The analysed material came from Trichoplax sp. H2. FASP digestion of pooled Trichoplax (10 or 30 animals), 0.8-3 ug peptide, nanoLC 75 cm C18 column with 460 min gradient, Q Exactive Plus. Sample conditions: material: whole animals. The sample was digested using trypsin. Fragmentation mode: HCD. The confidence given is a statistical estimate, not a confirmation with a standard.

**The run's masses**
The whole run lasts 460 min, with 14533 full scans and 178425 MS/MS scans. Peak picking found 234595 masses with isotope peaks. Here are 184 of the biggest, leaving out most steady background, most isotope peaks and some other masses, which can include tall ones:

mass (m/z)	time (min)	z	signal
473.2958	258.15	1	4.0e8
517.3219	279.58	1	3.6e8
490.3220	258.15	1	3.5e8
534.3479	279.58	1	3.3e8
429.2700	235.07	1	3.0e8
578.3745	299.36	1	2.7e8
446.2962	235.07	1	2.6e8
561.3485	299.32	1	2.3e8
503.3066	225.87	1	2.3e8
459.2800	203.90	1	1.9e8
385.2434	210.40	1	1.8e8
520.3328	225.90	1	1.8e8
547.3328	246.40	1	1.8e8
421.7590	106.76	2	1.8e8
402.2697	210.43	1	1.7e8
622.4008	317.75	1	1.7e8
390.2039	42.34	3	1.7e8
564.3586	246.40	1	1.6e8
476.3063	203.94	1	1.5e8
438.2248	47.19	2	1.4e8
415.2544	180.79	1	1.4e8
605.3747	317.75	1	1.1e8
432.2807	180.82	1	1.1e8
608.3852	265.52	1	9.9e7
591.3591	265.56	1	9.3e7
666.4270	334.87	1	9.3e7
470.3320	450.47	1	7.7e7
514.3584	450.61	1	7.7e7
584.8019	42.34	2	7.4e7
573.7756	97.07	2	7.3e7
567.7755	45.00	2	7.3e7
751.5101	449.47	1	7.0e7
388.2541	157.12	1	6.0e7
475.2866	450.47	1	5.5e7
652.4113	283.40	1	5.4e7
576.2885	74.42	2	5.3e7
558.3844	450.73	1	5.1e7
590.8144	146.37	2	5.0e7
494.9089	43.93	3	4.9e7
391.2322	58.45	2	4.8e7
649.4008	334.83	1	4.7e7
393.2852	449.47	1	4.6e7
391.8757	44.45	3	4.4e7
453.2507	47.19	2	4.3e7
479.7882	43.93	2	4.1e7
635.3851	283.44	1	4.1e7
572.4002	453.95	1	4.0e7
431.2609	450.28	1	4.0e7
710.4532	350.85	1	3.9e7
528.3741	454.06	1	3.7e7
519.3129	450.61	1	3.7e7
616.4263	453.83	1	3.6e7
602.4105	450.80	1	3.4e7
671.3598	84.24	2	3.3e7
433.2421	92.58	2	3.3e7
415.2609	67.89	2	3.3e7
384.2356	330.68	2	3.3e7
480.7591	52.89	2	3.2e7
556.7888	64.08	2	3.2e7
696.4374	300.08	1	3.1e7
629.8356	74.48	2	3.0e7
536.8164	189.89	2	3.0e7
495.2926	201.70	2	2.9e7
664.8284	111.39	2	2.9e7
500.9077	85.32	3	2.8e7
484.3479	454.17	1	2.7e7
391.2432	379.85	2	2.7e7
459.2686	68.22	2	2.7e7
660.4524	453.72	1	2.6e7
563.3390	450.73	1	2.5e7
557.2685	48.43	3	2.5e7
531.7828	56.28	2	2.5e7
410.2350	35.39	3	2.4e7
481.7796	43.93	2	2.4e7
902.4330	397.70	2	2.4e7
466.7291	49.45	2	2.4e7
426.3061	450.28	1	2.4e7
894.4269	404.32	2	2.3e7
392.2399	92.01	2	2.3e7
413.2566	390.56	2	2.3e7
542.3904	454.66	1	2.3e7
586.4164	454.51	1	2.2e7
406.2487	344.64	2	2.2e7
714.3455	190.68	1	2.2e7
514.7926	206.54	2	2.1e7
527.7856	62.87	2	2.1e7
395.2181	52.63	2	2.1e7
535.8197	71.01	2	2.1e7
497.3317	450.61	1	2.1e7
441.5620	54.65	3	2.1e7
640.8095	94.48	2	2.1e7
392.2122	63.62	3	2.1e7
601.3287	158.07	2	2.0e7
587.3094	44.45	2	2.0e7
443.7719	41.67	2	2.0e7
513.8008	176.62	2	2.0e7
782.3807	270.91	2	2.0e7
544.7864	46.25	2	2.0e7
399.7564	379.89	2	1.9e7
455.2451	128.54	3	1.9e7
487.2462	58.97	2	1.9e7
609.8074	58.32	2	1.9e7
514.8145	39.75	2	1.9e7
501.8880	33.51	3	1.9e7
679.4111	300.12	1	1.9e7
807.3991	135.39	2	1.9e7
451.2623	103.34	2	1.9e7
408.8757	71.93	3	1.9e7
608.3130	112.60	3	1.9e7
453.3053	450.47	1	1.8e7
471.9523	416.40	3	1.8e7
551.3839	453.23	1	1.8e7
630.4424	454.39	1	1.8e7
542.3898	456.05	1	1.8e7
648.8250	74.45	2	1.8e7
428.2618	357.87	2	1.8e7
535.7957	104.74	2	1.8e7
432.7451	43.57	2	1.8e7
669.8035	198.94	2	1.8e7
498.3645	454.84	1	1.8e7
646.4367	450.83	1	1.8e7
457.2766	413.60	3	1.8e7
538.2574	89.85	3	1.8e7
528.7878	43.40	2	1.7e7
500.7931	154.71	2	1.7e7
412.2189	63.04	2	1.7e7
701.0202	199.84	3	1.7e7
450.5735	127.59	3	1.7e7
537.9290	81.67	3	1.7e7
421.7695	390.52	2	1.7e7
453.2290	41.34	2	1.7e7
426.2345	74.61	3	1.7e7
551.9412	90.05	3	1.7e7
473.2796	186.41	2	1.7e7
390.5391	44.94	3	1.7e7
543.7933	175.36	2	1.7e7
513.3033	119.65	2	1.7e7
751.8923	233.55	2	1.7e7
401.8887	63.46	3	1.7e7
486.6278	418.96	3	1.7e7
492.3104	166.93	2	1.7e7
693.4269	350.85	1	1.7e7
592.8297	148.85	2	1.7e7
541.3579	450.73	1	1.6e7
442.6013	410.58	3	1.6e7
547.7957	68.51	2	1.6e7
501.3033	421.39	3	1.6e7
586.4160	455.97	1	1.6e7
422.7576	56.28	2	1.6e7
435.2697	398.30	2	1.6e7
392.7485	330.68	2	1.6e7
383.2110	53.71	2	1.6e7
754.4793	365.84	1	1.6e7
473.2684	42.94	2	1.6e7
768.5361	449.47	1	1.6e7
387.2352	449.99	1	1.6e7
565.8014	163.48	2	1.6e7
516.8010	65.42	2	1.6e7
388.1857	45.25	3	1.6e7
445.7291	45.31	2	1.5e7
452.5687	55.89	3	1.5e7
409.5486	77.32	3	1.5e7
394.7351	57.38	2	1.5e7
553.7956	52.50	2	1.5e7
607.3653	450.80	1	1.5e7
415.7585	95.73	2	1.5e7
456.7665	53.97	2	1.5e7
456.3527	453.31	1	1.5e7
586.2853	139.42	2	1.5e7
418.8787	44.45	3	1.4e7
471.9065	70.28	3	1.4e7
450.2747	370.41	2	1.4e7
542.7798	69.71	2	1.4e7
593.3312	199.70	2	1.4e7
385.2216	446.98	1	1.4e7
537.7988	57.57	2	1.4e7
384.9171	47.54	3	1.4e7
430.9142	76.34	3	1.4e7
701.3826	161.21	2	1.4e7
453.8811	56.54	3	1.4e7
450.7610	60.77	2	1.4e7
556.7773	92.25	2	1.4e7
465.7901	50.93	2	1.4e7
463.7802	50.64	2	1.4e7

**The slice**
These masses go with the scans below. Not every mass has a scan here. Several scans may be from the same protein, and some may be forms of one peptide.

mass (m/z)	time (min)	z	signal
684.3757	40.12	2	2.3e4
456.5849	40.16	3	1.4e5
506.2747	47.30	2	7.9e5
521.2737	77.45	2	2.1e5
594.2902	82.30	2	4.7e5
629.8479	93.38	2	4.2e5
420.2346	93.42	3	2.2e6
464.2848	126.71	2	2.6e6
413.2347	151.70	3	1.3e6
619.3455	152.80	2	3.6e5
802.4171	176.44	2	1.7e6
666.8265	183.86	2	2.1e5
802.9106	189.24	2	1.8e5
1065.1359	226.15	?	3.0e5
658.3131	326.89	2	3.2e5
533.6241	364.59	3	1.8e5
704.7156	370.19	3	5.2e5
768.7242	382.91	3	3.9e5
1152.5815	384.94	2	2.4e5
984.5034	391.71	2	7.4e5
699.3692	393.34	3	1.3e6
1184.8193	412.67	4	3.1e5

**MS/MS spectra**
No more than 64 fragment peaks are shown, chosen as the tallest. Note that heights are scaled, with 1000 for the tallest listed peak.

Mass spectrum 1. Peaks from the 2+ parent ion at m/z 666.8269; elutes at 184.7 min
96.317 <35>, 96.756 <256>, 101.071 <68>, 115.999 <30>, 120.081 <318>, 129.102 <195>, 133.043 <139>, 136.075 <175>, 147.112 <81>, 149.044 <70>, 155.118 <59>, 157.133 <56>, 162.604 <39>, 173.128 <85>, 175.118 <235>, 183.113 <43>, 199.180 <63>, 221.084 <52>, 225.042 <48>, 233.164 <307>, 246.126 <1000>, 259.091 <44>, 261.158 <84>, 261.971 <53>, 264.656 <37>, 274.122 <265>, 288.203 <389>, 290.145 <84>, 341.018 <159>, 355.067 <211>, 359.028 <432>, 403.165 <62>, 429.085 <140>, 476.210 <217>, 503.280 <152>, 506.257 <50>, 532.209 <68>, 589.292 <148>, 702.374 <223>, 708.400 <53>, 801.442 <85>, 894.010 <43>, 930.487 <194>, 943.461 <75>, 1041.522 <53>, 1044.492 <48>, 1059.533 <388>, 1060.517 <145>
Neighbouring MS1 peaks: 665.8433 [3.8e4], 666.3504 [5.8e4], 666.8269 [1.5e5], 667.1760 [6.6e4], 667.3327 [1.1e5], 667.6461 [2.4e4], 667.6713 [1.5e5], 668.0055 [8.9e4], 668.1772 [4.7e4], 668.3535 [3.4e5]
Peak labels: 133.043 (a1) | 175.118 (y1) | 246.126 (a2) | 259.091 (internal EE) | 274.122 (b2) | 290.145 (y2) | 403.165 (b3) | 476.210 (y4) | 532.209 (b4) | 589.292 (y5) | 702.374 (y6) | 801.442 (y7) | 930.487 (y8) | 1041.522 (y9-H2O) | 1059.533 (y9)
Possible identities:
* C(+57.02)IEEVIIGEDR, probability 0.99

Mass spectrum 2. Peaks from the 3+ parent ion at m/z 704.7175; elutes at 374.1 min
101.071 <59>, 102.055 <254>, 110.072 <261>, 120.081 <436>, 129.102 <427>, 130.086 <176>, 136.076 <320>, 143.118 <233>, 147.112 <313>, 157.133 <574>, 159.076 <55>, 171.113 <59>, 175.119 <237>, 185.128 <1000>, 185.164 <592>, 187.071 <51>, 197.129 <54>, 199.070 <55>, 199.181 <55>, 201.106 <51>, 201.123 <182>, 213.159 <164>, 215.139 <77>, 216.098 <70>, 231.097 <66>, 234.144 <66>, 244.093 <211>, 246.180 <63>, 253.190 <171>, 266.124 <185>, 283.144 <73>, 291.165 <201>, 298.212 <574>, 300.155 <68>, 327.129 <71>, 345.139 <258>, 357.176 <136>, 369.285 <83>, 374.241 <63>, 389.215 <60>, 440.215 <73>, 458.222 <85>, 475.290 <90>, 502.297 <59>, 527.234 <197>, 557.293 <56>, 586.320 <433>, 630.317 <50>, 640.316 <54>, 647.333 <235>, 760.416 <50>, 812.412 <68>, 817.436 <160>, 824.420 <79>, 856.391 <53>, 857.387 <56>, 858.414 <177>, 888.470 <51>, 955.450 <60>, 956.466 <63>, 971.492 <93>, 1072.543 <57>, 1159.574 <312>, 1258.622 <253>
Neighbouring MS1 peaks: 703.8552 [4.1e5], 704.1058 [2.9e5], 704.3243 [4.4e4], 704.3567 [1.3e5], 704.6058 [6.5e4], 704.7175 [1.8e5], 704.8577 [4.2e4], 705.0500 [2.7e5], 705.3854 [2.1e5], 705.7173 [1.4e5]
Peak labels: 101.071 (immonium Q) | 102.055 (immonium E) | 110.072 (immonium H) | 120.081 (immonium F) | 129.102 (y1-H2O) | 130.086 (y1-NH3) | 147.112 (y1) | 157.133 (a2) | 159.076 (internal TG) | 185.128 (b2) | 185.164 (internal LV-CO) | 187.071 (internal GE) | 201.123 (internal VT) | 213.159 (internal LV) | 216.098 (internal TGG) | 244.093 (internal DQ) | 246.180 (y2) | 298.212 (b3) | 300.155 (internal GEI) | 345.139 (internal TGGE) | 357.176 (internal GGEI) | 374.241 (y3) | 440.215 (internal PDQV) | 586.320 (y5) | 824.420 (y7) | 971.492 (y8) | 1072.543 (y9) | 1159.574 (y10) | 1258.622 (y11)
Possible identities:
* LALVTGGEIVSTFTHPDQVK, probability 0.99

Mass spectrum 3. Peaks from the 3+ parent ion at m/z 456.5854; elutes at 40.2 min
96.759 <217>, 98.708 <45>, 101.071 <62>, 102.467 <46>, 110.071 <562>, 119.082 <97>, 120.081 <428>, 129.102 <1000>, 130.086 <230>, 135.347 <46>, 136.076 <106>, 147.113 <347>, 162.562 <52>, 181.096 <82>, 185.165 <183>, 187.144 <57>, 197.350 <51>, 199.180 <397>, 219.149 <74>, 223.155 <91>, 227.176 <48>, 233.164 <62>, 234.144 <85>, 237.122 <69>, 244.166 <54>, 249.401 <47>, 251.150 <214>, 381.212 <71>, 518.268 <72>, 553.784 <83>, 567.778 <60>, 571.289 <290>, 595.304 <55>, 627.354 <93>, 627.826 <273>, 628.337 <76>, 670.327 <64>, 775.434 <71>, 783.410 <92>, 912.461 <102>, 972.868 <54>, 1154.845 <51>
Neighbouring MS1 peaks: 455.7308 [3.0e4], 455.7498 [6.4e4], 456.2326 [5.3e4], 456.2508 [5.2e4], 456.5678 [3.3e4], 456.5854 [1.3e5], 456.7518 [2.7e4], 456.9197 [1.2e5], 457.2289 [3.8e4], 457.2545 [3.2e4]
Peak labels: 101.071 (immonium Q) | 110.071 (immonium H) | 120.081 (immonium F) | 129.102 (y1-H2O) | 130.086 (y1-NH3) | 147.113 (y1) | 199.180 (a2) | 227.176 (b2) | 234.144 (y2) | 381.212 (y3) | 518.268 (y4) | 571.289 (y9^2+) | 627.826 (y10^2+) | 912.461 (y7)
Possible identities:
* ILTQHKEHFSK, probability 0.99

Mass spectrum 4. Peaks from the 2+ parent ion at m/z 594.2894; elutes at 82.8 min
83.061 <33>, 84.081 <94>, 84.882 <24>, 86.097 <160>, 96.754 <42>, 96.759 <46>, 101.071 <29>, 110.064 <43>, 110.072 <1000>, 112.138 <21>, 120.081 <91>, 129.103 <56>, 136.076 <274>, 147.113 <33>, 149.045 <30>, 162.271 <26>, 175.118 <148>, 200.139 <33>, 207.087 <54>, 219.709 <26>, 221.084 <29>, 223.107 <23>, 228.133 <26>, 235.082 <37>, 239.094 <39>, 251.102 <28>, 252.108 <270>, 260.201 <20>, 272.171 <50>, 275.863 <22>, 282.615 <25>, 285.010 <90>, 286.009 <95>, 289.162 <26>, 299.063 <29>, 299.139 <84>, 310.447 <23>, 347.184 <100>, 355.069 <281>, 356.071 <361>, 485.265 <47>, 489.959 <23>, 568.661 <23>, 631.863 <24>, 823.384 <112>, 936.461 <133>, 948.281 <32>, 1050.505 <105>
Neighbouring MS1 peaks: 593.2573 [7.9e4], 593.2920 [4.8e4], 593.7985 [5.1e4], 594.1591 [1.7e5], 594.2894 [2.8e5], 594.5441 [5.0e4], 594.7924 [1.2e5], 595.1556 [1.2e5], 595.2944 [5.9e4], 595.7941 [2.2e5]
Peak labels: 86.097 (immonium L/I) | 110.072 (immonium H) | 120.081 (immonium F) | 175.118 (y1) | 200.139 (internal NI-CO) | 228.133 (internal NI) | 235.082 (b2-NH3) | 252.108 (b2) | 289.162 (y2) | 347.184 (b3-H2O) | 823.384 (y6) | 936.461 (y7) | 1050.505 (y8)
Possible identities:
* HNINC(+57.02)FINR, probability 0.99

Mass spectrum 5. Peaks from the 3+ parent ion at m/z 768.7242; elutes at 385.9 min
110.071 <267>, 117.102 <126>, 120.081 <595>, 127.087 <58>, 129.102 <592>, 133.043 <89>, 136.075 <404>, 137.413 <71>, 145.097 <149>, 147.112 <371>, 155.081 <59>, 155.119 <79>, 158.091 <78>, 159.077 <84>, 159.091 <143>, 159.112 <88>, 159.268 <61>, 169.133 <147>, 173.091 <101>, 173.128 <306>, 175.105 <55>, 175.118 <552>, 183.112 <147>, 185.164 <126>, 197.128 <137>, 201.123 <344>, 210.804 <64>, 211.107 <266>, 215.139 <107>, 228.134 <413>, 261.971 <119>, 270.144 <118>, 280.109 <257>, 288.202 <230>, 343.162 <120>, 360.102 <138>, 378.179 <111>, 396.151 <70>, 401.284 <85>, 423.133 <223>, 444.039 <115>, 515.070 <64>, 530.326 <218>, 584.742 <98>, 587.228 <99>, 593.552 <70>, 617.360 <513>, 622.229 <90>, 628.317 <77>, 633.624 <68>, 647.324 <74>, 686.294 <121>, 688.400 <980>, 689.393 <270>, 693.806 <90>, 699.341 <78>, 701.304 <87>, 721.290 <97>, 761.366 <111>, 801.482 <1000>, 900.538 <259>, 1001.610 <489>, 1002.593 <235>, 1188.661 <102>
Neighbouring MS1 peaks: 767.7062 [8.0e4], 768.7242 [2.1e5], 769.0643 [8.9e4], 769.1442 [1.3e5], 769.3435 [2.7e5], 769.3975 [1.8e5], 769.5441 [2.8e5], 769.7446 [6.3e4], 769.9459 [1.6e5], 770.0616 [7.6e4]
Peak labels: 158.091 (y1-NH3) | 159.077 (internal GT) | 173.128 (internal VT-CO) | 175.118 (y1) | 183.112 (internal VT-H2O) | 201.123 (internal VT) | 211.107 (b2-NH3) | 228.134 (b2) | 288.202 (y2) | 343.162 (b3) | 360.102 (internal DDE) | 401.284 (y3) | 530.326 (y4) | 587.228 (b5) | 617.360 (y5) | 686.294 (b6) | 688.400 (y6) | 801.482 (y7) | 900.538 (y8) | 1001.610 (y9)
Possible identities:
* VQDDEVGDGTTSVTVLASELLR, probability 0.99

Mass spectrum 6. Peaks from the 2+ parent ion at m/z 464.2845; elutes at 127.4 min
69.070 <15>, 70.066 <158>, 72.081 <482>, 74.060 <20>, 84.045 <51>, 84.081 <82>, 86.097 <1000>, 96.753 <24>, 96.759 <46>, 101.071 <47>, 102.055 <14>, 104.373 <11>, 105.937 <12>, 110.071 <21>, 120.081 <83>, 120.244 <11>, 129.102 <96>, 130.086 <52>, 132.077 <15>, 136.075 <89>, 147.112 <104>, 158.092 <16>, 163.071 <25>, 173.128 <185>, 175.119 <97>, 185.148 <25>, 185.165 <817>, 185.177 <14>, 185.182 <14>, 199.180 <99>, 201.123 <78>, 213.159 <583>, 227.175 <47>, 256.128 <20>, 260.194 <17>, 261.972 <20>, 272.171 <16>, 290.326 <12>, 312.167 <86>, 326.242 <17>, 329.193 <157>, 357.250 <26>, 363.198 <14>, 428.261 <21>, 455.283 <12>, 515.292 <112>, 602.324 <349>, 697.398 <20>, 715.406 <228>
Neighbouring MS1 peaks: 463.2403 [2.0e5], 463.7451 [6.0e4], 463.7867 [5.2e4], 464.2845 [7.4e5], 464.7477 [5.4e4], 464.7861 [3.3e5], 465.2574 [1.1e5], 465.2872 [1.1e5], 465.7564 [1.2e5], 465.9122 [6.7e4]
Peak labels: 70.066 (immonium P) | 72.081 (immonium V) | 86.097 (immonium L/I) | 158.092 (y1-NH3) | 173.128 (internal LS-CO) | 175.119 (y1) | 185.165 (a2) | 199.180 (internal LL-CO) | 201.123 (internal LS) | 213.159 (b2) | 227.175 (internal LL) | 312.167 (y3-NH3) | 326.242 (b3) | 329.193 (y3) | 428.261 (y4) | 455.283 (prec-H2O^2+) | 515.292 (y5) | 602.324 (y6) | 697.398 (y7-H2O) | 715.406 (y7)
Possible identities:
* VLLSSVPGR, probability 0.99

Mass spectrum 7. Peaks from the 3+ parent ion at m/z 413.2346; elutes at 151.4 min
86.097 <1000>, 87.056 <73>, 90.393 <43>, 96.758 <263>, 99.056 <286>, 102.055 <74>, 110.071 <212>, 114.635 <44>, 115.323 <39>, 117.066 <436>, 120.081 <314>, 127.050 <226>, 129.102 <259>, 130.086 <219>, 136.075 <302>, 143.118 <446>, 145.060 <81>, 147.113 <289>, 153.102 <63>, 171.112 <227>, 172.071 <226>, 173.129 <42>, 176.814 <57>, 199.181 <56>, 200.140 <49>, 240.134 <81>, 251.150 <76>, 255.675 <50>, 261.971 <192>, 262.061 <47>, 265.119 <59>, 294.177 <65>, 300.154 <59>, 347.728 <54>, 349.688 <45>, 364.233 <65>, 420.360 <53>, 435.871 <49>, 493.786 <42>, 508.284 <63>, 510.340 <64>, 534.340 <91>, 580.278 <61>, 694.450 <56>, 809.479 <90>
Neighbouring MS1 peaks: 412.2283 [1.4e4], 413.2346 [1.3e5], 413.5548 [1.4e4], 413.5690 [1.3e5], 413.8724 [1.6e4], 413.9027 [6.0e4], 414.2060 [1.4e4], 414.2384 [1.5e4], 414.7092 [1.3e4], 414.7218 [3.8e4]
Peak labels: 86.097 (immonium L/I) | 87.056 (immonium N) | 110.071 (immonium H) | 117.066 (a2) | 127.050 (b2-H2O) | 129.102 (y1-H2O) | 130.086 (y1-NH3) | 145.060 (b2) | 147.113 (y1) | 172.071 (internal GN) | 251.150 (internal IH) | 255.675 (y4^2+) | 300.154 (internal LDA) | 347.728 (y6^2+) | 364.233 (internal IHL) | 510.340 (y4) | 694.450 (y6) | 809.479 (y7)
Possible identities:
* GSGNLDAIHLIK, probability 0.90

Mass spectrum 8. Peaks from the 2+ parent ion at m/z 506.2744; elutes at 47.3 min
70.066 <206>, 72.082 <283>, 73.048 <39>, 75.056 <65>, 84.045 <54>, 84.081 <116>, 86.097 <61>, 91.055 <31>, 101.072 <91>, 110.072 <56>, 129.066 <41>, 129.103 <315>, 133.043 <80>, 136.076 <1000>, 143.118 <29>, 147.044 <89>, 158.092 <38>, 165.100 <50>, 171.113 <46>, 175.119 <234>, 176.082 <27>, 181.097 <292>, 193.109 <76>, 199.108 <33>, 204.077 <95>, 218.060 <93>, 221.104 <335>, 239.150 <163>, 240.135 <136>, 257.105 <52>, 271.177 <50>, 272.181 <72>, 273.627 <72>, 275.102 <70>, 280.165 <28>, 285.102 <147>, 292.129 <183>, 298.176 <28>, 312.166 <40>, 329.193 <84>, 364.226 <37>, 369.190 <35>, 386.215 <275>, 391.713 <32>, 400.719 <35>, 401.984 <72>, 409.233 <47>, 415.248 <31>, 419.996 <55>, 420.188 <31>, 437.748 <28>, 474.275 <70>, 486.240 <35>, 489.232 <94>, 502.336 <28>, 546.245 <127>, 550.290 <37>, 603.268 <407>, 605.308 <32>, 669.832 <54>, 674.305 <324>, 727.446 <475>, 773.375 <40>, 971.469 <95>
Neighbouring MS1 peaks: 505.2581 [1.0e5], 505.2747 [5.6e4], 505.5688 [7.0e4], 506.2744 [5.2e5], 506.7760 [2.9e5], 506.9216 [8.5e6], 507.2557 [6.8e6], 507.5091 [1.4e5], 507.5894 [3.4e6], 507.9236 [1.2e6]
Peak labels: 70.066 (immonium P) | 84.045 (immonium Q-NH3) | 86.097 (immonium L/I) | 101.072 (immonium Q) | 110.072 (immonium H) | 158.092 (y1-NH3) | 175.119 (y1) | 221.104 (b2-CH4SO) | 257.105 (a2) | 271.177 (y2-NH3) | 285.102 (b2) | 364.226 (y6^2+) | 474.275 (prec-CH4SO^2+) | 502.336 (y4) | 727.446 (y6)
Possible identities:
* M(+15.99)HPQTIIR, probability 0.85
* none of these, probability 0.15
Probably mixed in: YQQKPTVAGC(+57.02)GPGR [z=3] - 292.129 (b2) | 329.193 (y3) | 386.215 (y4) | 420.188 (b3) | 546.245 (y5) | 603.268 (y6) | 674.305 (y7) | 773.375 (y8) | 971.469 (y10)

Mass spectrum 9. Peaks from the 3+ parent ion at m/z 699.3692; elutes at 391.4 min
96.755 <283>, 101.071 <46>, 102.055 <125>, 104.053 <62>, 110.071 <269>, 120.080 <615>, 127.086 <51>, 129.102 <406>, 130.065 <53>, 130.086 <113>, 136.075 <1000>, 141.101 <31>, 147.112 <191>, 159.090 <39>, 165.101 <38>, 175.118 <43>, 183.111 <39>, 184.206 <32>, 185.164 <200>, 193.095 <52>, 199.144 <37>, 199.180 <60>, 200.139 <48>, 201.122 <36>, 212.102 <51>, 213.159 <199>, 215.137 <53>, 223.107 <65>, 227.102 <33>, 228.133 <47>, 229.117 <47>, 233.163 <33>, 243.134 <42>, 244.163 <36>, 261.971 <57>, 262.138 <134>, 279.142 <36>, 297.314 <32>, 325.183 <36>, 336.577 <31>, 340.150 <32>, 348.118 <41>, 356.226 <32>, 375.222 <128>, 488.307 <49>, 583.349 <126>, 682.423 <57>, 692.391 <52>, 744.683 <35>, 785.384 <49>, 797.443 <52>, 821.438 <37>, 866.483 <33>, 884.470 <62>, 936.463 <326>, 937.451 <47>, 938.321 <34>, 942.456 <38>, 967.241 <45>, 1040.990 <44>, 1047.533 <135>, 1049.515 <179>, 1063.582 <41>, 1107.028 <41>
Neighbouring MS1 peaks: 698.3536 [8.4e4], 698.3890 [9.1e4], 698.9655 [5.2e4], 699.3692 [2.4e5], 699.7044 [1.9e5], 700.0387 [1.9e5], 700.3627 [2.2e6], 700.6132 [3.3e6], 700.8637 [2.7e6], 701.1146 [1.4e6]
Peak labels: 102.055 (immonium E) | 120.080 (immonium F) | 129.102 (y1-H2O) | 130.086 (y1-NH3) | 136.075 (immonium Y) | 141.101 (b3-H2O^2+) | 147.112 (y1) | 185.164 (internal LV-CO) | 200.139 (internal NL-CO) | 201.122 (internal LD-CO) | 213.159 (internal LV) | 228.133 (internal NL) | 229.117 (internal LD) | 262.138 (y2) | 356.226 (b4) | 375.222 (y3) | 488.307 (y4) | 583.349 (b6) | 682.423 (b7) | 692.391 (y6) | 797.443 (b8) | 821.438 (y7) | 866.483 (b9-H2O) | 884.470 (b9) | 936.463 (y8) | 1047.533 (b10)
Possible identities:
* KLGGNLVDSYLDEGFLLDK, probability 0.99

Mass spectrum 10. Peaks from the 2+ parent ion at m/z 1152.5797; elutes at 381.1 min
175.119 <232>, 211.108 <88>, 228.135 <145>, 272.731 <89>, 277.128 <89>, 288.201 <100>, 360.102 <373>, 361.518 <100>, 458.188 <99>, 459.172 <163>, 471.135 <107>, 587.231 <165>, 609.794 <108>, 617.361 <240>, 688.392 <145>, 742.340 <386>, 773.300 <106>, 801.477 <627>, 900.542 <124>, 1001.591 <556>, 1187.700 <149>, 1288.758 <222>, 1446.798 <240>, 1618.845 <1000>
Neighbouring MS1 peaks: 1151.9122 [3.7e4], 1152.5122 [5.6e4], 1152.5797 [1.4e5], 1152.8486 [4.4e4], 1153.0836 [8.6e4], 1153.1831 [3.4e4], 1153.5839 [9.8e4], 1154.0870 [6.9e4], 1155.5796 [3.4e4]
The same neutral mass as scan 5, at another charge, but 5 min earlier. Recurring here: that scan's b5, y1, y2, y5, y6, y7, y8 and y9.
Peak labels: 175.119 (y1) | 211.108 (b2-NH3) | 228.135 (b2) | 288.201 (y2) | 360.102 (internal DDE) | 458.188 (b4) | 459.172 (internal DDEV) | 587.231 (b5) | 617.361 (y5) | 688.392 (y6) | 801.477 (y7) | 900.542 (y8) | 1001.591 (y9) | 1187.700 (y11) | 1288.758 (y12) | 1446.798 (y14) | 1618.845 (y16)
Possible identities:
* VQDDEVGDGTTSVTVLASELLR, probability 0.99

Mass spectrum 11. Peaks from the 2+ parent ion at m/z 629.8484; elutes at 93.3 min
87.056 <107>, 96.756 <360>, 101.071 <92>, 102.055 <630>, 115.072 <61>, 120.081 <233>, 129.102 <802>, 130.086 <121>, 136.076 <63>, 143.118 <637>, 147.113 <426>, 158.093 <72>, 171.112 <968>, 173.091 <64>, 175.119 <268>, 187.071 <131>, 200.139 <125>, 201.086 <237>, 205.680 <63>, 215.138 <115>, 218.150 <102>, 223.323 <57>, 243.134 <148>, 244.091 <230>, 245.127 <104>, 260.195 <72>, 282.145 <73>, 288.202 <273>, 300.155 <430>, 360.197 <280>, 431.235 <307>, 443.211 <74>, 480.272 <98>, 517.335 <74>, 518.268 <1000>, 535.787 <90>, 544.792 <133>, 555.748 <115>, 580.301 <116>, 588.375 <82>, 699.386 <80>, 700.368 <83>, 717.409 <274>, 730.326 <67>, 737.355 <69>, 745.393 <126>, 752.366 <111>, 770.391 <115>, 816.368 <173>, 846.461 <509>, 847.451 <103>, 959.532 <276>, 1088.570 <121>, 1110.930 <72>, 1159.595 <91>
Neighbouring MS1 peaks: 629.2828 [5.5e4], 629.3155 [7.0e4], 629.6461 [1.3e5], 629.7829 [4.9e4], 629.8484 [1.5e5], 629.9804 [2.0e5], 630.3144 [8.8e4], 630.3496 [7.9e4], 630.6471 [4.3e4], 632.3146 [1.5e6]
Peak labels: 102.055 (immonium E) | 129.102 (y1-H2O) | 130.086 (y1-NH3) | 143.118 (a2) | 147.113 (y1) | 171.112 (b2) | 260.195 (y2) | 282.145 (b3-H2O) | 300.155 (b3) | 443.211 (internal AELE) | 480.272 (y8^2+) | 517.335 (y4) | 535.787 (y9-H2O^2+) | 544.792 (y9^2+) | 588.375 (y5) | 717.409 (y6) | 846.461 (y7) | 959.532 (y8) | 1088.570 (y9)
Possible identities:
* VAELEEAEKIK, probability 0.99
Probably mixed in: KLDNEVAEGGENLSAGQR [z=3] - 175.119 (y1) | 360.197 (y3) | 431.235 (y4) | 518.268 (y5) | 745.393 (y7)

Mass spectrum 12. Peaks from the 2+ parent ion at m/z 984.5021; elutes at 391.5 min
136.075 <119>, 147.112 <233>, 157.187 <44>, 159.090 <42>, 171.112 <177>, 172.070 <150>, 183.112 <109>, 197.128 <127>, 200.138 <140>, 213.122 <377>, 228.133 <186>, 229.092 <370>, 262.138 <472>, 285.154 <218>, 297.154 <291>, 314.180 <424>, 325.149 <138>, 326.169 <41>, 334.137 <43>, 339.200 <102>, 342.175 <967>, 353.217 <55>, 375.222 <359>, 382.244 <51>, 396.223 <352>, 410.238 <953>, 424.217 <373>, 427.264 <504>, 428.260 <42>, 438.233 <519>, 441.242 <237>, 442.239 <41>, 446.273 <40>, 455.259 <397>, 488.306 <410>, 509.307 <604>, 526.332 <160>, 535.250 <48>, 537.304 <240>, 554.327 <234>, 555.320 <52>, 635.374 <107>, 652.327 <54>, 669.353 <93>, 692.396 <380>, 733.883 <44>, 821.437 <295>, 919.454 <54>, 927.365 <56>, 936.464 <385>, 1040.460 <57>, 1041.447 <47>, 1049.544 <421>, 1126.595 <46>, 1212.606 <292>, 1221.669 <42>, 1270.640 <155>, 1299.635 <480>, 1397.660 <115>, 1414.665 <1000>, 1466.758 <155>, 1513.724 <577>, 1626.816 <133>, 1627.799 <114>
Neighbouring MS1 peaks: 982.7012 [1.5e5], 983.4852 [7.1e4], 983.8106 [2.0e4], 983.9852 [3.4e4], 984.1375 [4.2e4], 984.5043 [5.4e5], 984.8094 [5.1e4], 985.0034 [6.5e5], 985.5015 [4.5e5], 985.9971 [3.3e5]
Compared with scan 9, the neutral mass is about 128.10 Da lighter. Recurring here: scan 9's y1, y2, y3, y4, y6, y7 and y8. Shifted by that mass: scan 9's b4 to 228.133 (b3 here), b6 to 455.259 (b5 here), b7 to 554.327 (b6 here), b8 to 669.353 (b7 here), b10 to 919.454 (b9 here).
Peak labels: 136.075 (immonium Y) | 147.112 (y1) | 171.112 (b2) | 172.070 (internal GN) | 200.138 (a3) | 228.133 (b3) | 229.092 (internal GGN) | 262.138 (y2) | 285.154 (internal GNL) | 314.180 (a4) | 325.149 (b4-NH3) | 334.137 (internal EGF) | 342.175 (b4) | 375.222 (y3) | 427.264 (a5) | 438.233 (b5-NH3) | 455.259 (b5) | 488.306 (y4) | 526.332 (a6) | 537.304 (b6-NH3) | 554.327 (b6) | 635.374 (y5) | 652.327 (b7-NH3) | 669.353 (b7) | 692.396 (y6) | 821.437 (y7) | 919.454 (b9) | 936.464 (y8) | 1049.544 (y9) | 1212.606 (y10) | 1299.635 (y11) | 1414.665 (y12) | 1513.724 (y13) | 1626.816 (y14)
Possible identities:
* LGGNLVDSYLDEGFLLDK, probability 0.99

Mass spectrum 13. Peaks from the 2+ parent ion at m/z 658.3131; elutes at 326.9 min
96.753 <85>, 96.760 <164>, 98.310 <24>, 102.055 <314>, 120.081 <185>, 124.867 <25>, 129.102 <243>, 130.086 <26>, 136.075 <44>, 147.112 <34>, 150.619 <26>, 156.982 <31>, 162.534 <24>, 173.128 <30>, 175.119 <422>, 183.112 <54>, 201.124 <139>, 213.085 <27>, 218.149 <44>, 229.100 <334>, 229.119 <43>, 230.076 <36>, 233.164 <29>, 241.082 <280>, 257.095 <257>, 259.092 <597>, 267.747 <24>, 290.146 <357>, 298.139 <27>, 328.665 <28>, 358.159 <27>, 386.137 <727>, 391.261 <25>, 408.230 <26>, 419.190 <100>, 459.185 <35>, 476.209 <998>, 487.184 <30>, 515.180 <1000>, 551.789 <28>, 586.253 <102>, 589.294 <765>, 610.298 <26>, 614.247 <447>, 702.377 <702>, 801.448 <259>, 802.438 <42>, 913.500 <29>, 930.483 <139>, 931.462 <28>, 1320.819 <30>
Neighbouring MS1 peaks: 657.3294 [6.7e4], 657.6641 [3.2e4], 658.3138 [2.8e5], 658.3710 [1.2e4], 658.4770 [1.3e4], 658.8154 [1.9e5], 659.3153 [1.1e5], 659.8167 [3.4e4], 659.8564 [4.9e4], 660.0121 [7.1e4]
Compared with scan 1, the neutral mass is about 17.03 Da lighter. Shared peaks include scan 1's y1, y2, y4, y5, y6, y7 and y8. Moved by the same mass: that scan's b2 to 257.095, b3 to 386.137, b4 to 515.180.
Peak labels: 102.055 (immonium E) | 175.119 (y1) | 201.124 (internal EV-CO) | 229.100 (a2) | 229.119 (internal EV) | 241.082 (internal EE-H2O) | 257.095 (b2) | 259.092 (internal EE) | 290.146 (y2) | 358.159 (internal EEV) | 386.137 (b3) | 419.190 (y3) | 459.185 (y4-NH3) | 476.209 (y4) | 487.184 (a4) | 515.180 (b4) | 586.253 (a5) | 589.294 (y5) | 614.247 (b5) | 702.377 (y6) | 801.448 (y7) | 930.483 (y8)
Possible identities:
* C(+39.99)IEEVIIGEDR, probability 0.75
* none of these, probability 0.25

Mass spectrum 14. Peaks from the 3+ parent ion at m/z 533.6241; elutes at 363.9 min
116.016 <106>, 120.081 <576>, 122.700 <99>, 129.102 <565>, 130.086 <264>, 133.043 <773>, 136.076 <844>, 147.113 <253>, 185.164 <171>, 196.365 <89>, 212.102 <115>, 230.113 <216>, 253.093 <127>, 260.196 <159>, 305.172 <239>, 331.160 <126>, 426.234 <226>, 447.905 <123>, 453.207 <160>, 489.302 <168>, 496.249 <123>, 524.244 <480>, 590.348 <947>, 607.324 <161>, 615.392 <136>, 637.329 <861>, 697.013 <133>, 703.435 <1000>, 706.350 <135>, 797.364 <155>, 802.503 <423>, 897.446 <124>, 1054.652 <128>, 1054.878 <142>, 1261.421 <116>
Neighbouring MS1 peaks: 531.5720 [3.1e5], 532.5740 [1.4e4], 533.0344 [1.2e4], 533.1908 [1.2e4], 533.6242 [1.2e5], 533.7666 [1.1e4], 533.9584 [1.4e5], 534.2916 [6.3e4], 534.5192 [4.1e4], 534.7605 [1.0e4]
Peak labels: 129.102 (y1-H2O) | 130.086 (y1-NH3) | 133.043 (immonium C(cam)) | 147.113 (y1) | 212.102 (internal TQ-H2O) | 230.113 (internal TQ) | 253.093 (internal HD) | 260.196 (y2) | 331.160 (internal TQT) | 453.207 (b4) | 489.302 (y4) | 496.249 (b9-H2O^2+) | 524.244 (b5) | 590.348 (y5) | 637.329 (b6) | 703.435 (y6) | 797.364 (b7) | 802.503 (y7)
Possible identities:
* SLHDALC(+57.02)VLTQTIK, probability 0.99

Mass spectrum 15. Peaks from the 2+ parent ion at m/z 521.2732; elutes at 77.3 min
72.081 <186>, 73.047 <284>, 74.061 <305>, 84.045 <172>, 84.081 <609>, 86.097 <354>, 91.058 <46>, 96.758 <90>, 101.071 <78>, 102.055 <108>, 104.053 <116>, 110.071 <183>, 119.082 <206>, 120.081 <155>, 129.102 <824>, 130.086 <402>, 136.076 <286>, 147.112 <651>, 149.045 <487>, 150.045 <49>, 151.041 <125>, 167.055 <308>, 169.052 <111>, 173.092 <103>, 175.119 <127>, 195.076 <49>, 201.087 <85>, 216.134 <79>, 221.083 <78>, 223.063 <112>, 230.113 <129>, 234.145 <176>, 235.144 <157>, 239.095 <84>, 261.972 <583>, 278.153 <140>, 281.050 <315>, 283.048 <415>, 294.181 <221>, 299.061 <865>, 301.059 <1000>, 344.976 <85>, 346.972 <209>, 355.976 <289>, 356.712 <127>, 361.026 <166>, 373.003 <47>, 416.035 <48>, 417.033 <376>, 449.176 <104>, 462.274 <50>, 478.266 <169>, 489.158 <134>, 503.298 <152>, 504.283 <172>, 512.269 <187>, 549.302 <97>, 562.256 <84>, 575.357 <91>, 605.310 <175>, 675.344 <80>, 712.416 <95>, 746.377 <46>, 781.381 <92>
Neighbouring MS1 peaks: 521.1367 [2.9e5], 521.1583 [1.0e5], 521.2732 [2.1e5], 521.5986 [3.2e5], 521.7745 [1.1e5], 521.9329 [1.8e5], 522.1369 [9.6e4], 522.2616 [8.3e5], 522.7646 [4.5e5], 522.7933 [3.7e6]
Peak labels: 84.045 (immonium E-H2O) | 84.081 (immonium K-NH3) | 86.097 (immonium L/I) | 102.055 (a1) | 104.053 (immonium M) | 110.071 (immonium H) | 129.102 (y1-H2O) | 130.086 (y1-NH3) | 147.112 (y1) | 173.092 (a2) | 201.087 (b2) | 278.153 (y2) | 356.712 (y6^2+) | 449.176 (b4-H2O) | 462.274 (y4) | 512.269 (prec-H2O^2+) | 562.256 (b5-H2O) | 575.357 (y5) | 675.344 (b6-H2O) | 712.416 (y6) | 746.377 (b7-H2O)
Possible identities:
* EAEHLIAMK, probability 0.99

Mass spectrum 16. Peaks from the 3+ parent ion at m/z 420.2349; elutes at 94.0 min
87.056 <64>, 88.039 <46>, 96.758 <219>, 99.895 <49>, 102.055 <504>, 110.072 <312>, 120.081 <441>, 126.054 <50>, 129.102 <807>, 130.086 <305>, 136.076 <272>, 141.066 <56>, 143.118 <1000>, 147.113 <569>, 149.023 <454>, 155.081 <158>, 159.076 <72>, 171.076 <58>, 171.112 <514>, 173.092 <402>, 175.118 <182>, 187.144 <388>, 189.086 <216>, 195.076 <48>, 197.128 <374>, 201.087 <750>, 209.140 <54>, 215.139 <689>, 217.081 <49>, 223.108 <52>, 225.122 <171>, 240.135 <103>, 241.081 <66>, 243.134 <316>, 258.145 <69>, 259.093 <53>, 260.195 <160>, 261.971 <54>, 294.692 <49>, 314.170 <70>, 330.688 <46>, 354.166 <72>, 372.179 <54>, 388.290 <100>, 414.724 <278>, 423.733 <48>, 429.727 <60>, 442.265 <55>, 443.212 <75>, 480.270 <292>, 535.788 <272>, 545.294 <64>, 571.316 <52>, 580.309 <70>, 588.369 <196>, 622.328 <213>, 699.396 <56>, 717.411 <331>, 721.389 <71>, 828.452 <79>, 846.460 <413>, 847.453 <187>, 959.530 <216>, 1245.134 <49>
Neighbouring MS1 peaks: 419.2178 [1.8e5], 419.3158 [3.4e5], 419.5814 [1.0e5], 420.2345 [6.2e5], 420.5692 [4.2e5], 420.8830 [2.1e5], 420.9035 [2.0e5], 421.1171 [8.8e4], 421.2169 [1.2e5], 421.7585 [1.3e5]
Same neutral mass as scan 11, in a different charge state. Shared peaks include scan 11's b2, y1, y2, y5, y6, y7, y8 and y8^2+.
Peak labels: 102.055 (immonium E) | 129.102 (y1-H2O) | 130.086 (y1-NH3) | 143.118 (a2) | 147.113 (y1) | 171.112 (b2) | 260.195 (y2) | 294.692 (y5^2+) | 314.170 (internal AEL) | 388.290 (y3) | 414.724 (y7-H2O^2+) | 423.733 (y7^2+) | 442.265 (internal AEKI) | 443.212 (internal AELE) | 480.270 (y8^2+) | 535.788 (y9-H2O^2+) | 571.316 (y10-H2O^2+) | 580.309 (y10^2+) | 588.369 (y5) | 699.396 (y6-H2O) | 717.411 (y6) | 828.452 (y7-H2O) | 846.460 (y7) | 959.530 (y8)
Possible identities:
* VAELEEAEKIK, probability 0.99

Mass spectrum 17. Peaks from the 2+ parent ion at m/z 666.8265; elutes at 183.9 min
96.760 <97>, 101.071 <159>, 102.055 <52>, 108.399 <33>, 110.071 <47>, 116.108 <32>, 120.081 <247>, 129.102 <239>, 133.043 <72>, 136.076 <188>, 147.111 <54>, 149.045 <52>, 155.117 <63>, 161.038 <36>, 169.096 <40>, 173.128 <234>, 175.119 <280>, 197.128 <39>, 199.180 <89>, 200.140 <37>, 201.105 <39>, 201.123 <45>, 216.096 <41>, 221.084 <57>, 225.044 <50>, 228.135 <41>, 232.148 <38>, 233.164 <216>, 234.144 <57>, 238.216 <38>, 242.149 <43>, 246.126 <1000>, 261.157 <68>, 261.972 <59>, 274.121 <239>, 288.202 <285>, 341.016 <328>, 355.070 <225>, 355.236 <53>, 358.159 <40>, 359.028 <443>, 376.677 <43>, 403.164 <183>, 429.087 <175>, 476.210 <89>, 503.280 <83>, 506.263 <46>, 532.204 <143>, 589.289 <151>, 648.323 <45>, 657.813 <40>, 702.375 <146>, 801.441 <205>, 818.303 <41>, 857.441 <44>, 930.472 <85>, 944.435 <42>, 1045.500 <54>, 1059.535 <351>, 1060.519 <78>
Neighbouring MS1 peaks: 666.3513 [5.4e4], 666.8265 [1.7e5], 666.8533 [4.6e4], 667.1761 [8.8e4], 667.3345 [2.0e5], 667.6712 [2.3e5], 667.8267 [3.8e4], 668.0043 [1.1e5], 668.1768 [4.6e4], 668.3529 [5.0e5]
The same precursor as scan 1. Shared peaks include scan 1's b4, y1, y4, y5, y6, y7, y8 and y9.
Peak labels: 102.055 (immonium E) | 133.043 (a1) | 175.119 (y1) | 246.126 (a2) | 274.121 (b2) | 358.159 (internal EEV) | 403.164 (b3) | 476.210 (y4) | 532.204 (b4) | 589.289 (y5) | 657.813 (prec-H2O^2+) | 702.375 (y6) | 801.441 (y7) | 857.441 (b7) | 930.472 (y8) | 1059.535 (y9)
Possible identities:
* C(+57.02)IEEVIIGEDR, probability 0.99

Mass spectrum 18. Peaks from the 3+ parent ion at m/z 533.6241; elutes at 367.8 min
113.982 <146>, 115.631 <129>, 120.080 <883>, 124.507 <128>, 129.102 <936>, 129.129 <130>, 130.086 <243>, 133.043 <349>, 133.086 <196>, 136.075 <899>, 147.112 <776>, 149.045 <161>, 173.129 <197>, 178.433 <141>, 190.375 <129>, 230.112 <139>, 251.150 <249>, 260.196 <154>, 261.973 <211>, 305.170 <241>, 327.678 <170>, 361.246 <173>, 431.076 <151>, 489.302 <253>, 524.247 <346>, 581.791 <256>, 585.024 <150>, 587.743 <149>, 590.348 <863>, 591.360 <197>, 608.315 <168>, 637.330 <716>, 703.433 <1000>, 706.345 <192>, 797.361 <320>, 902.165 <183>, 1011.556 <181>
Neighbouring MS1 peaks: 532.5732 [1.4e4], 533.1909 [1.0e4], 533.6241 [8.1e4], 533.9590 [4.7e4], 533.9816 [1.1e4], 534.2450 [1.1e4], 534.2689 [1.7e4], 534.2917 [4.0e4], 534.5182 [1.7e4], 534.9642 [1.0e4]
Same precursor as scan 14, but 4 min later. Shared peaks include that scan's b5, b6, b7, y1, y2, y4, y5 and y6.
Peak labels: 129.102 (y1-H2O) | 130.086 (y1-NH3) | 133.043 (immonium C(cam)) | 147.112 (y1) | 173.129 (a2) | 230.112 (internal TQ) | 251.150 (internal LH) | 260.196 (y2) | 361.246 (y3) | 489.302 (y4) | 524.247 (b5) | 590.348 (y5) | 637.330 (b6) | 703.433 (y6) | 797.361 (b7)
Possible identities:
* SLHDALC(+57.02)VLTQTIK, probability 0.99

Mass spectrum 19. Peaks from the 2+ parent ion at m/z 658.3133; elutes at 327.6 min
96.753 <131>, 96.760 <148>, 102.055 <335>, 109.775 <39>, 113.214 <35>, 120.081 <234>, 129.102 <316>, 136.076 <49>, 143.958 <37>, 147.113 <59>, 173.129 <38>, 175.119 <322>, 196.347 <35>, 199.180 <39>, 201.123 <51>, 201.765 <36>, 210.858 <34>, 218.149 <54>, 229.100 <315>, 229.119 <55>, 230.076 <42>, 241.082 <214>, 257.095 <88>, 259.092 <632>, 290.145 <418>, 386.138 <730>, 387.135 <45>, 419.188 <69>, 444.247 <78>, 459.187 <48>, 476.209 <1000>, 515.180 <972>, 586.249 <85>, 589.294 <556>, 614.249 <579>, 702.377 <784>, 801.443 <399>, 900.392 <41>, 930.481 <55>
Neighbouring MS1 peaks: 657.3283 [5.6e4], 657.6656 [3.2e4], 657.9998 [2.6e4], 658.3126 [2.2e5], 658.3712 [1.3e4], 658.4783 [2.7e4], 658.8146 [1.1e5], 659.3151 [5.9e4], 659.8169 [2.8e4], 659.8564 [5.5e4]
Compared with scan 17, the neutral mass is about 17.03 Da lighter. Shared peaks include scan 17's y1, y4, y5, y6, y7 and y8. Shifted by that mass: scan 17's b2 to 257.095, b3 to 386.138, b4 to 515.180.
Peak labels: 102.055 (immonium E) | 175.119 (y1) | 201.123 (internal EV-CO) | 229.100 (a2) | 229.119 (internal EV) | 241.082 (internal EE-H2O) | 257.095 (b2) | 259.092 (internal EE) | 290.145 (y2) | 386.138 (b3) | 419.188 (y3) | 459.187 (y4-NH3) | 476.209 (y4) | 515.180 (b4) | 586.249 (a5) | 589.294 (y5) | 614.249 (b5) | 702.377 (y6) | 801.443 (y7) | 930.481 (y8)
Possible identities:
* C(+39.99)IEEVIIGEDR, probability 0.75
* none of these, probability 0.25

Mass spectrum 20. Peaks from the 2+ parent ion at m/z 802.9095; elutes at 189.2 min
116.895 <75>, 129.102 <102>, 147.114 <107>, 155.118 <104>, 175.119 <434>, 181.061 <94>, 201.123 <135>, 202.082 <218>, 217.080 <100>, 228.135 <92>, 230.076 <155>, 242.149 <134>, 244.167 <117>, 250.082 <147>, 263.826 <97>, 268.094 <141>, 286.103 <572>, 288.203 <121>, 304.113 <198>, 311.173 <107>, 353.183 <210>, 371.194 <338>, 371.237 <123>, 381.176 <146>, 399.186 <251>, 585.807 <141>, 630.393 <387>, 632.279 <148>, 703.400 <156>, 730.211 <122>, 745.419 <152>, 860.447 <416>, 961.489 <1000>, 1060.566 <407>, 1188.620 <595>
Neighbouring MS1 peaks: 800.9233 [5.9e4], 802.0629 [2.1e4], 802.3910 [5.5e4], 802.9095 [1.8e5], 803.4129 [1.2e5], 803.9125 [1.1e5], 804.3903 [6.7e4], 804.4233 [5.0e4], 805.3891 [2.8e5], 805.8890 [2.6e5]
Peak labels: 175.119 (y1) | 201.123 (internal SI) | 217.080 (b2) | 228.135 (internal QV) | 242.149 (internal IQ) | 286.103 (b3-H2O) | 288.203 (y2) | 304.113 (b3) | 399.186 (b4-H2O) | 585.807 (y11-H2O^2+) | 630.393 (y6) | 745.419 (y7) | 860.447 (y8) | 961.489 (y9) | 1060.566 (y10) | 1188.620 (y11)
Possible identities:
* ESSIQVTN(+0.98)DGATILR, probability 0.99

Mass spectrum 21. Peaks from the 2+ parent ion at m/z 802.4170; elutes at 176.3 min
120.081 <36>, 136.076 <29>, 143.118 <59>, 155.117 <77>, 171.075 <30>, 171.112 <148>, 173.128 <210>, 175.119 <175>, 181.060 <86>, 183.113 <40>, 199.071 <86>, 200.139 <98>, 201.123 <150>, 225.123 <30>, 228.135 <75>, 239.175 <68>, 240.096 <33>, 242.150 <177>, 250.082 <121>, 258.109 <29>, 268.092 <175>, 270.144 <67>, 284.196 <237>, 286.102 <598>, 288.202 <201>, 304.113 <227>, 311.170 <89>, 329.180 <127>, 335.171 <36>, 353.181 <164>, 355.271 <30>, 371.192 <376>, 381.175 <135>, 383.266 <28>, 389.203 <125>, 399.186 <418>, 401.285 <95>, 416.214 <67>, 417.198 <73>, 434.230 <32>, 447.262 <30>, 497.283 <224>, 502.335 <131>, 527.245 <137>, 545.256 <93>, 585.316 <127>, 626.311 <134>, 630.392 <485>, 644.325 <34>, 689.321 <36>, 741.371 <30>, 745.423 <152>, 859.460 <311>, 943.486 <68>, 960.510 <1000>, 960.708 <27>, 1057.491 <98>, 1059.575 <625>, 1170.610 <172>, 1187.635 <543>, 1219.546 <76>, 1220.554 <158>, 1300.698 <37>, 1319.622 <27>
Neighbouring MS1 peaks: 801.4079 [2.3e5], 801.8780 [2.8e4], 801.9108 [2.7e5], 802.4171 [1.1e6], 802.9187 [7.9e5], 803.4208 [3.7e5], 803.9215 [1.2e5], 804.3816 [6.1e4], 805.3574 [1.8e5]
Compared with scan 20, this peptide measures about 0.98 Da lighter. Shared peaks include scan 20's b3, y1, y2, y6 and y7. Moved by the same mass: that scan's y8 to 859.460, y9 to 960.510, y10 to 1059.575, y11 to 1187.635.
Peak labels: 173.128 (internal SI-CO) | 175.119 (y1) | 183.113 (internal SI-H2O) | 199.071 (b2-H2O) | 200.139 (internal QV-CO) | 201.123 (internal SI) | 228.135 (internal QV) | 242.150 (internal IQ) | 286.102 (b3-H2O) | 288.202 (y2) | 304.113 (b3) | 311.170 (internal SIQ-H2O) | 329.180 (internal SIQ) | 389.203 (a4) | 399.186 (b4-H2O) | 401.285 (y3) | 416.214 (internal SSIQ) | 417.198 (b4) | 502.335 (y4) | 527.245 (b5-H2O) | 545.256 (b5) | 585.316 (y11-H2O^2+) | 626.311 (b6-H2O) | 630.392 (y6) | 644.325 (b6) | 745.423 (y7) | 859.460 (y8) | 943.486 (y9-NH3) | 960.510 (y9) | 1059.575 (y10) | 1170.610 (y11-NH3) | 1187.635 (y11)
Possible identities:
* ESSIQVTNDGATILR, probability 0.99

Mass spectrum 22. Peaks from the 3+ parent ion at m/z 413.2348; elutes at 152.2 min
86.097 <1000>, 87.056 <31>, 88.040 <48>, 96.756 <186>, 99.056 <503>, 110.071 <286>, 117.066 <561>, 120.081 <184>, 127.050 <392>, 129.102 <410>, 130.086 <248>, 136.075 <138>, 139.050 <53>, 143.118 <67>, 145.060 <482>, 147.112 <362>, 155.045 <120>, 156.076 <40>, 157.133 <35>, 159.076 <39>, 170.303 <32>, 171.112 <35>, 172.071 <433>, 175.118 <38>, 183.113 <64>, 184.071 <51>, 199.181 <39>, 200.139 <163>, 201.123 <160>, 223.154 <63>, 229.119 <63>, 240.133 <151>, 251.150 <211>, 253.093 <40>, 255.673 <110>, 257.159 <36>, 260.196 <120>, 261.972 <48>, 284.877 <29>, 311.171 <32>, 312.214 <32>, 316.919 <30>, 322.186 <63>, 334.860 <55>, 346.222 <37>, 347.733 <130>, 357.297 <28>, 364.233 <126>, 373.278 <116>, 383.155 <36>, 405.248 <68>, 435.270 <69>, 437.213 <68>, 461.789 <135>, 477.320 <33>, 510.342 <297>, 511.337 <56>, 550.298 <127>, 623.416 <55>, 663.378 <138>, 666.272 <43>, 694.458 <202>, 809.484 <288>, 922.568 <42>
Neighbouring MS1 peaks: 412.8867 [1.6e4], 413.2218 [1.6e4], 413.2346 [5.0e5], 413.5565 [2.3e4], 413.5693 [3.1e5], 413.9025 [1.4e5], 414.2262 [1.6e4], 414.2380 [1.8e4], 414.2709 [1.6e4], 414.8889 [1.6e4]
The same precursor as scan 7. The peaks in common include scan 7's b2, y1, y4, y4^2+, y6, y6^2+ and y7.
Peak labels: 86.097 (immonium L/I) | 87.056 (immonium N) | 88.040 (immonium D) | 110.071 (immonium H) | 117.066 (a2) | 127.050 (b2-H2O) | 129.102 (y1-H2O) | 130.086 (y1-NH3) | 145.060 (b2) | 147.112 (y1) | 172.071 (internal GN) | 184.071 (b3-H2O) | 201.123 (internal LD-CO) | 223.154 (internal IH-CO) | 229.119 (internal LD) | 251.150 (internal IH) | 255.673 (y4^2+) | 260.196 (y2) | 312.214 (y5^2+) | 322.186 (internal AIH) | 347.733 (y6^2+) | 364.233 (internal IHL) | 373.278 (y3) | 405.248 (y7^2+) | 435.270 (internal AIHL) | 437.213 (internal DAIH) | 461.789 (y8^2+) | 477.320 (internal IHLI) | 510.342 (y4) | 623.416 (y5) | 694.458 (y6) | 809.484 (y7) | 922.568 (y8)
Possible identities:
* GSGNLDAIHLIK, probability 0.99

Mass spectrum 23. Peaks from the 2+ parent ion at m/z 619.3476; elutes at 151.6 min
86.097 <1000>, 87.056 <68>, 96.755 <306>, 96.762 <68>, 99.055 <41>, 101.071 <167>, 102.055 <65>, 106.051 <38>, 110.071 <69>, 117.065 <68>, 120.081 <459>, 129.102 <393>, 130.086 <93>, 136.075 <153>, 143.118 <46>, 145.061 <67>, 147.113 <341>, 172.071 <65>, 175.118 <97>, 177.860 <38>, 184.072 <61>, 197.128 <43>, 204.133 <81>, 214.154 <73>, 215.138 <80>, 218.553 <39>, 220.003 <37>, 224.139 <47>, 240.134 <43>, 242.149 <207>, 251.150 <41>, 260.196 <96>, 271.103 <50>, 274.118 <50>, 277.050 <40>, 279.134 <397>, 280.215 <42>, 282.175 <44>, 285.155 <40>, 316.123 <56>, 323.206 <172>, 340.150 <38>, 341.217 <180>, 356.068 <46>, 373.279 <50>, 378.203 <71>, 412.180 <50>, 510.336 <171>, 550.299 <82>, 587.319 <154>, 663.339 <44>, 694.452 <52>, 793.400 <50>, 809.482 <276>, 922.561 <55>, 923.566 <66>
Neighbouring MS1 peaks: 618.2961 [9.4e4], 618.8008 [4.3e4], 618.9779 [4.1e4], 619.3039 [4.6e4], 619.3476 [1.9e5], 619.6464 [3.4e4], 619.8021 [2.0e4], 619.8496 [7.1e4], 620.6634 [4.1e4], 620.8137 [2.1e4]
The same neutral mass as scan 7, at another charge and at about the same time. Shared peaks include scan 7's b2, y1, y4, y6 and y7.
Peak labels: 86.097 (immonium L/I) | 87.056 (immonium N) | 110.071 (immonium H) | 117.065 (a2) | 129.102 (y1-H2O) | 130.086 (y1-NH3) | 145.061 (b2) | 147.113 (y1) | 184.072 (b3-H2O) | 260.196 (y2) | 285.155 (internal GNL) | 316.123 (b4) | 373.279 (y3) | 412.180 (b5-NH3) | 510.336 (y4) | 694.452 (y6) | 809.482 (y7) | 922.561 (y8)
Possible identities:
* GSGNLDAIHLIK, probability 0.99

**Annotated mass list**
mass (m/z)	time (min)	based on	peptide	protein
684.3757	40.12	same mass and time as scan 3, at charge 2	ILTQHKEHFSK	T-complex protein 1 subunit beta (B3SC24)
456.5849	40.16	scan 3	ILTQHKEHFSK	T-complex protein 1 subunit beta (B3SC24)
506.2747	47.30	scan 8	M(+15.99)HPQTIIR	T-complex protein 1 subunit beta (B3SC24)
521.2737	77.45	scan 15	EAEHLIAMK	T-complex protein 1 subunit beta (B3SC24)
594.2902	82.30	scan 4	HNINC(+57.02)FINR	T-complex protein 1 subunit beta (B3SC24)
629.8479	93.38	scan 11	VAELEEAEKIK	T-complex protein 1 subunit beta (B3SC24)
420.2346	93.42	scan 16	VAELEEAEKIK	T-complex protein 1 subunit beta (B3SC24)
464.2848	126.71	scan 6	VLLSSVPGR	T-complex protein 1 subunit beta (B3SC24)
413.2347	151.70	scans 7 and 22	GSGNLDAIHLIK	T-complex protein 1 subunit beta (B3SC24)
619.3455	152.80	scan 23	GSGNLDAIHLIK	T-complex protein 1 subunit beta (B3SC24)
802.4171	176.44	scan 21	ESSIQVTNDGATILR	T-complex protein 1 subunit beta (B3SC24)
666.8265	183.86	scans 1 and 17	C(+57.02)IEEVIIGEDR	T-complex protein 1 subunit beta (B3SC24)
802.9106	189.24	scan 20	ESSIQVTN(+0.98)DGATILR	T-complex protein 1 subunit beta (B3SC24)
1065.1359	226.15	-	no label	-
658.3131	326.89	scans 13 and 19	C(+39.99)IEEVIIGEDR (uncertain)	T-complex protein 1 subunit beta (B3SC24), if the peptide is right
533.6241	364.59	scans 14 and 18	SLHDALC(+57.02)VLTQTIK	T-complex protein 1 subunit beta (B3SC24)
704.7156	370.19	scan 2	LALVTGGEIVSTFTHPDQVK	T-complex protein 1 subunit beta (B3SC24)
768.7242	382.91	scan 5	VQDDEVGDGTTSVTVLASELLR	T-complex protein 1 subunit beta (B3SC24)
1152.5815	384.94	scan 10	VQDDEVGDGTTSVTVLASELLR	T-complex protein 1 subunit beta (B3SC24)
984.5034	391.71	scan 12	LGGNLVDSYLDEGFLLDK	T-complex protein 1 subunit beta (B3SC24)
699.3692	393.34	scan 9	KLGGNLVDSYLDEGFLLDK	T-complex protein 1 subunit beta (B3SC24)
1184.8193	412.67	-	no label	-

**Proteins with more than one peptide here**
- Scans 1, 2, 3, 4, 5, 6, 7, 8, 9, 10, 11, 12, 14, 15, 16, 17, 18, 20, 21, 22 and 23: 14 peptides of T-complex protein 1 subunit beta (TRIADDRAFT_61824, B3SC24, Trichoplax adhaerens). These scans cover residues 64-87, 105-143, 202-212, 223-253, 295-305, 316-324, 354-373, 379-389 and 420-433 of its 593 residues. Scans 13 and 19 may belong here too.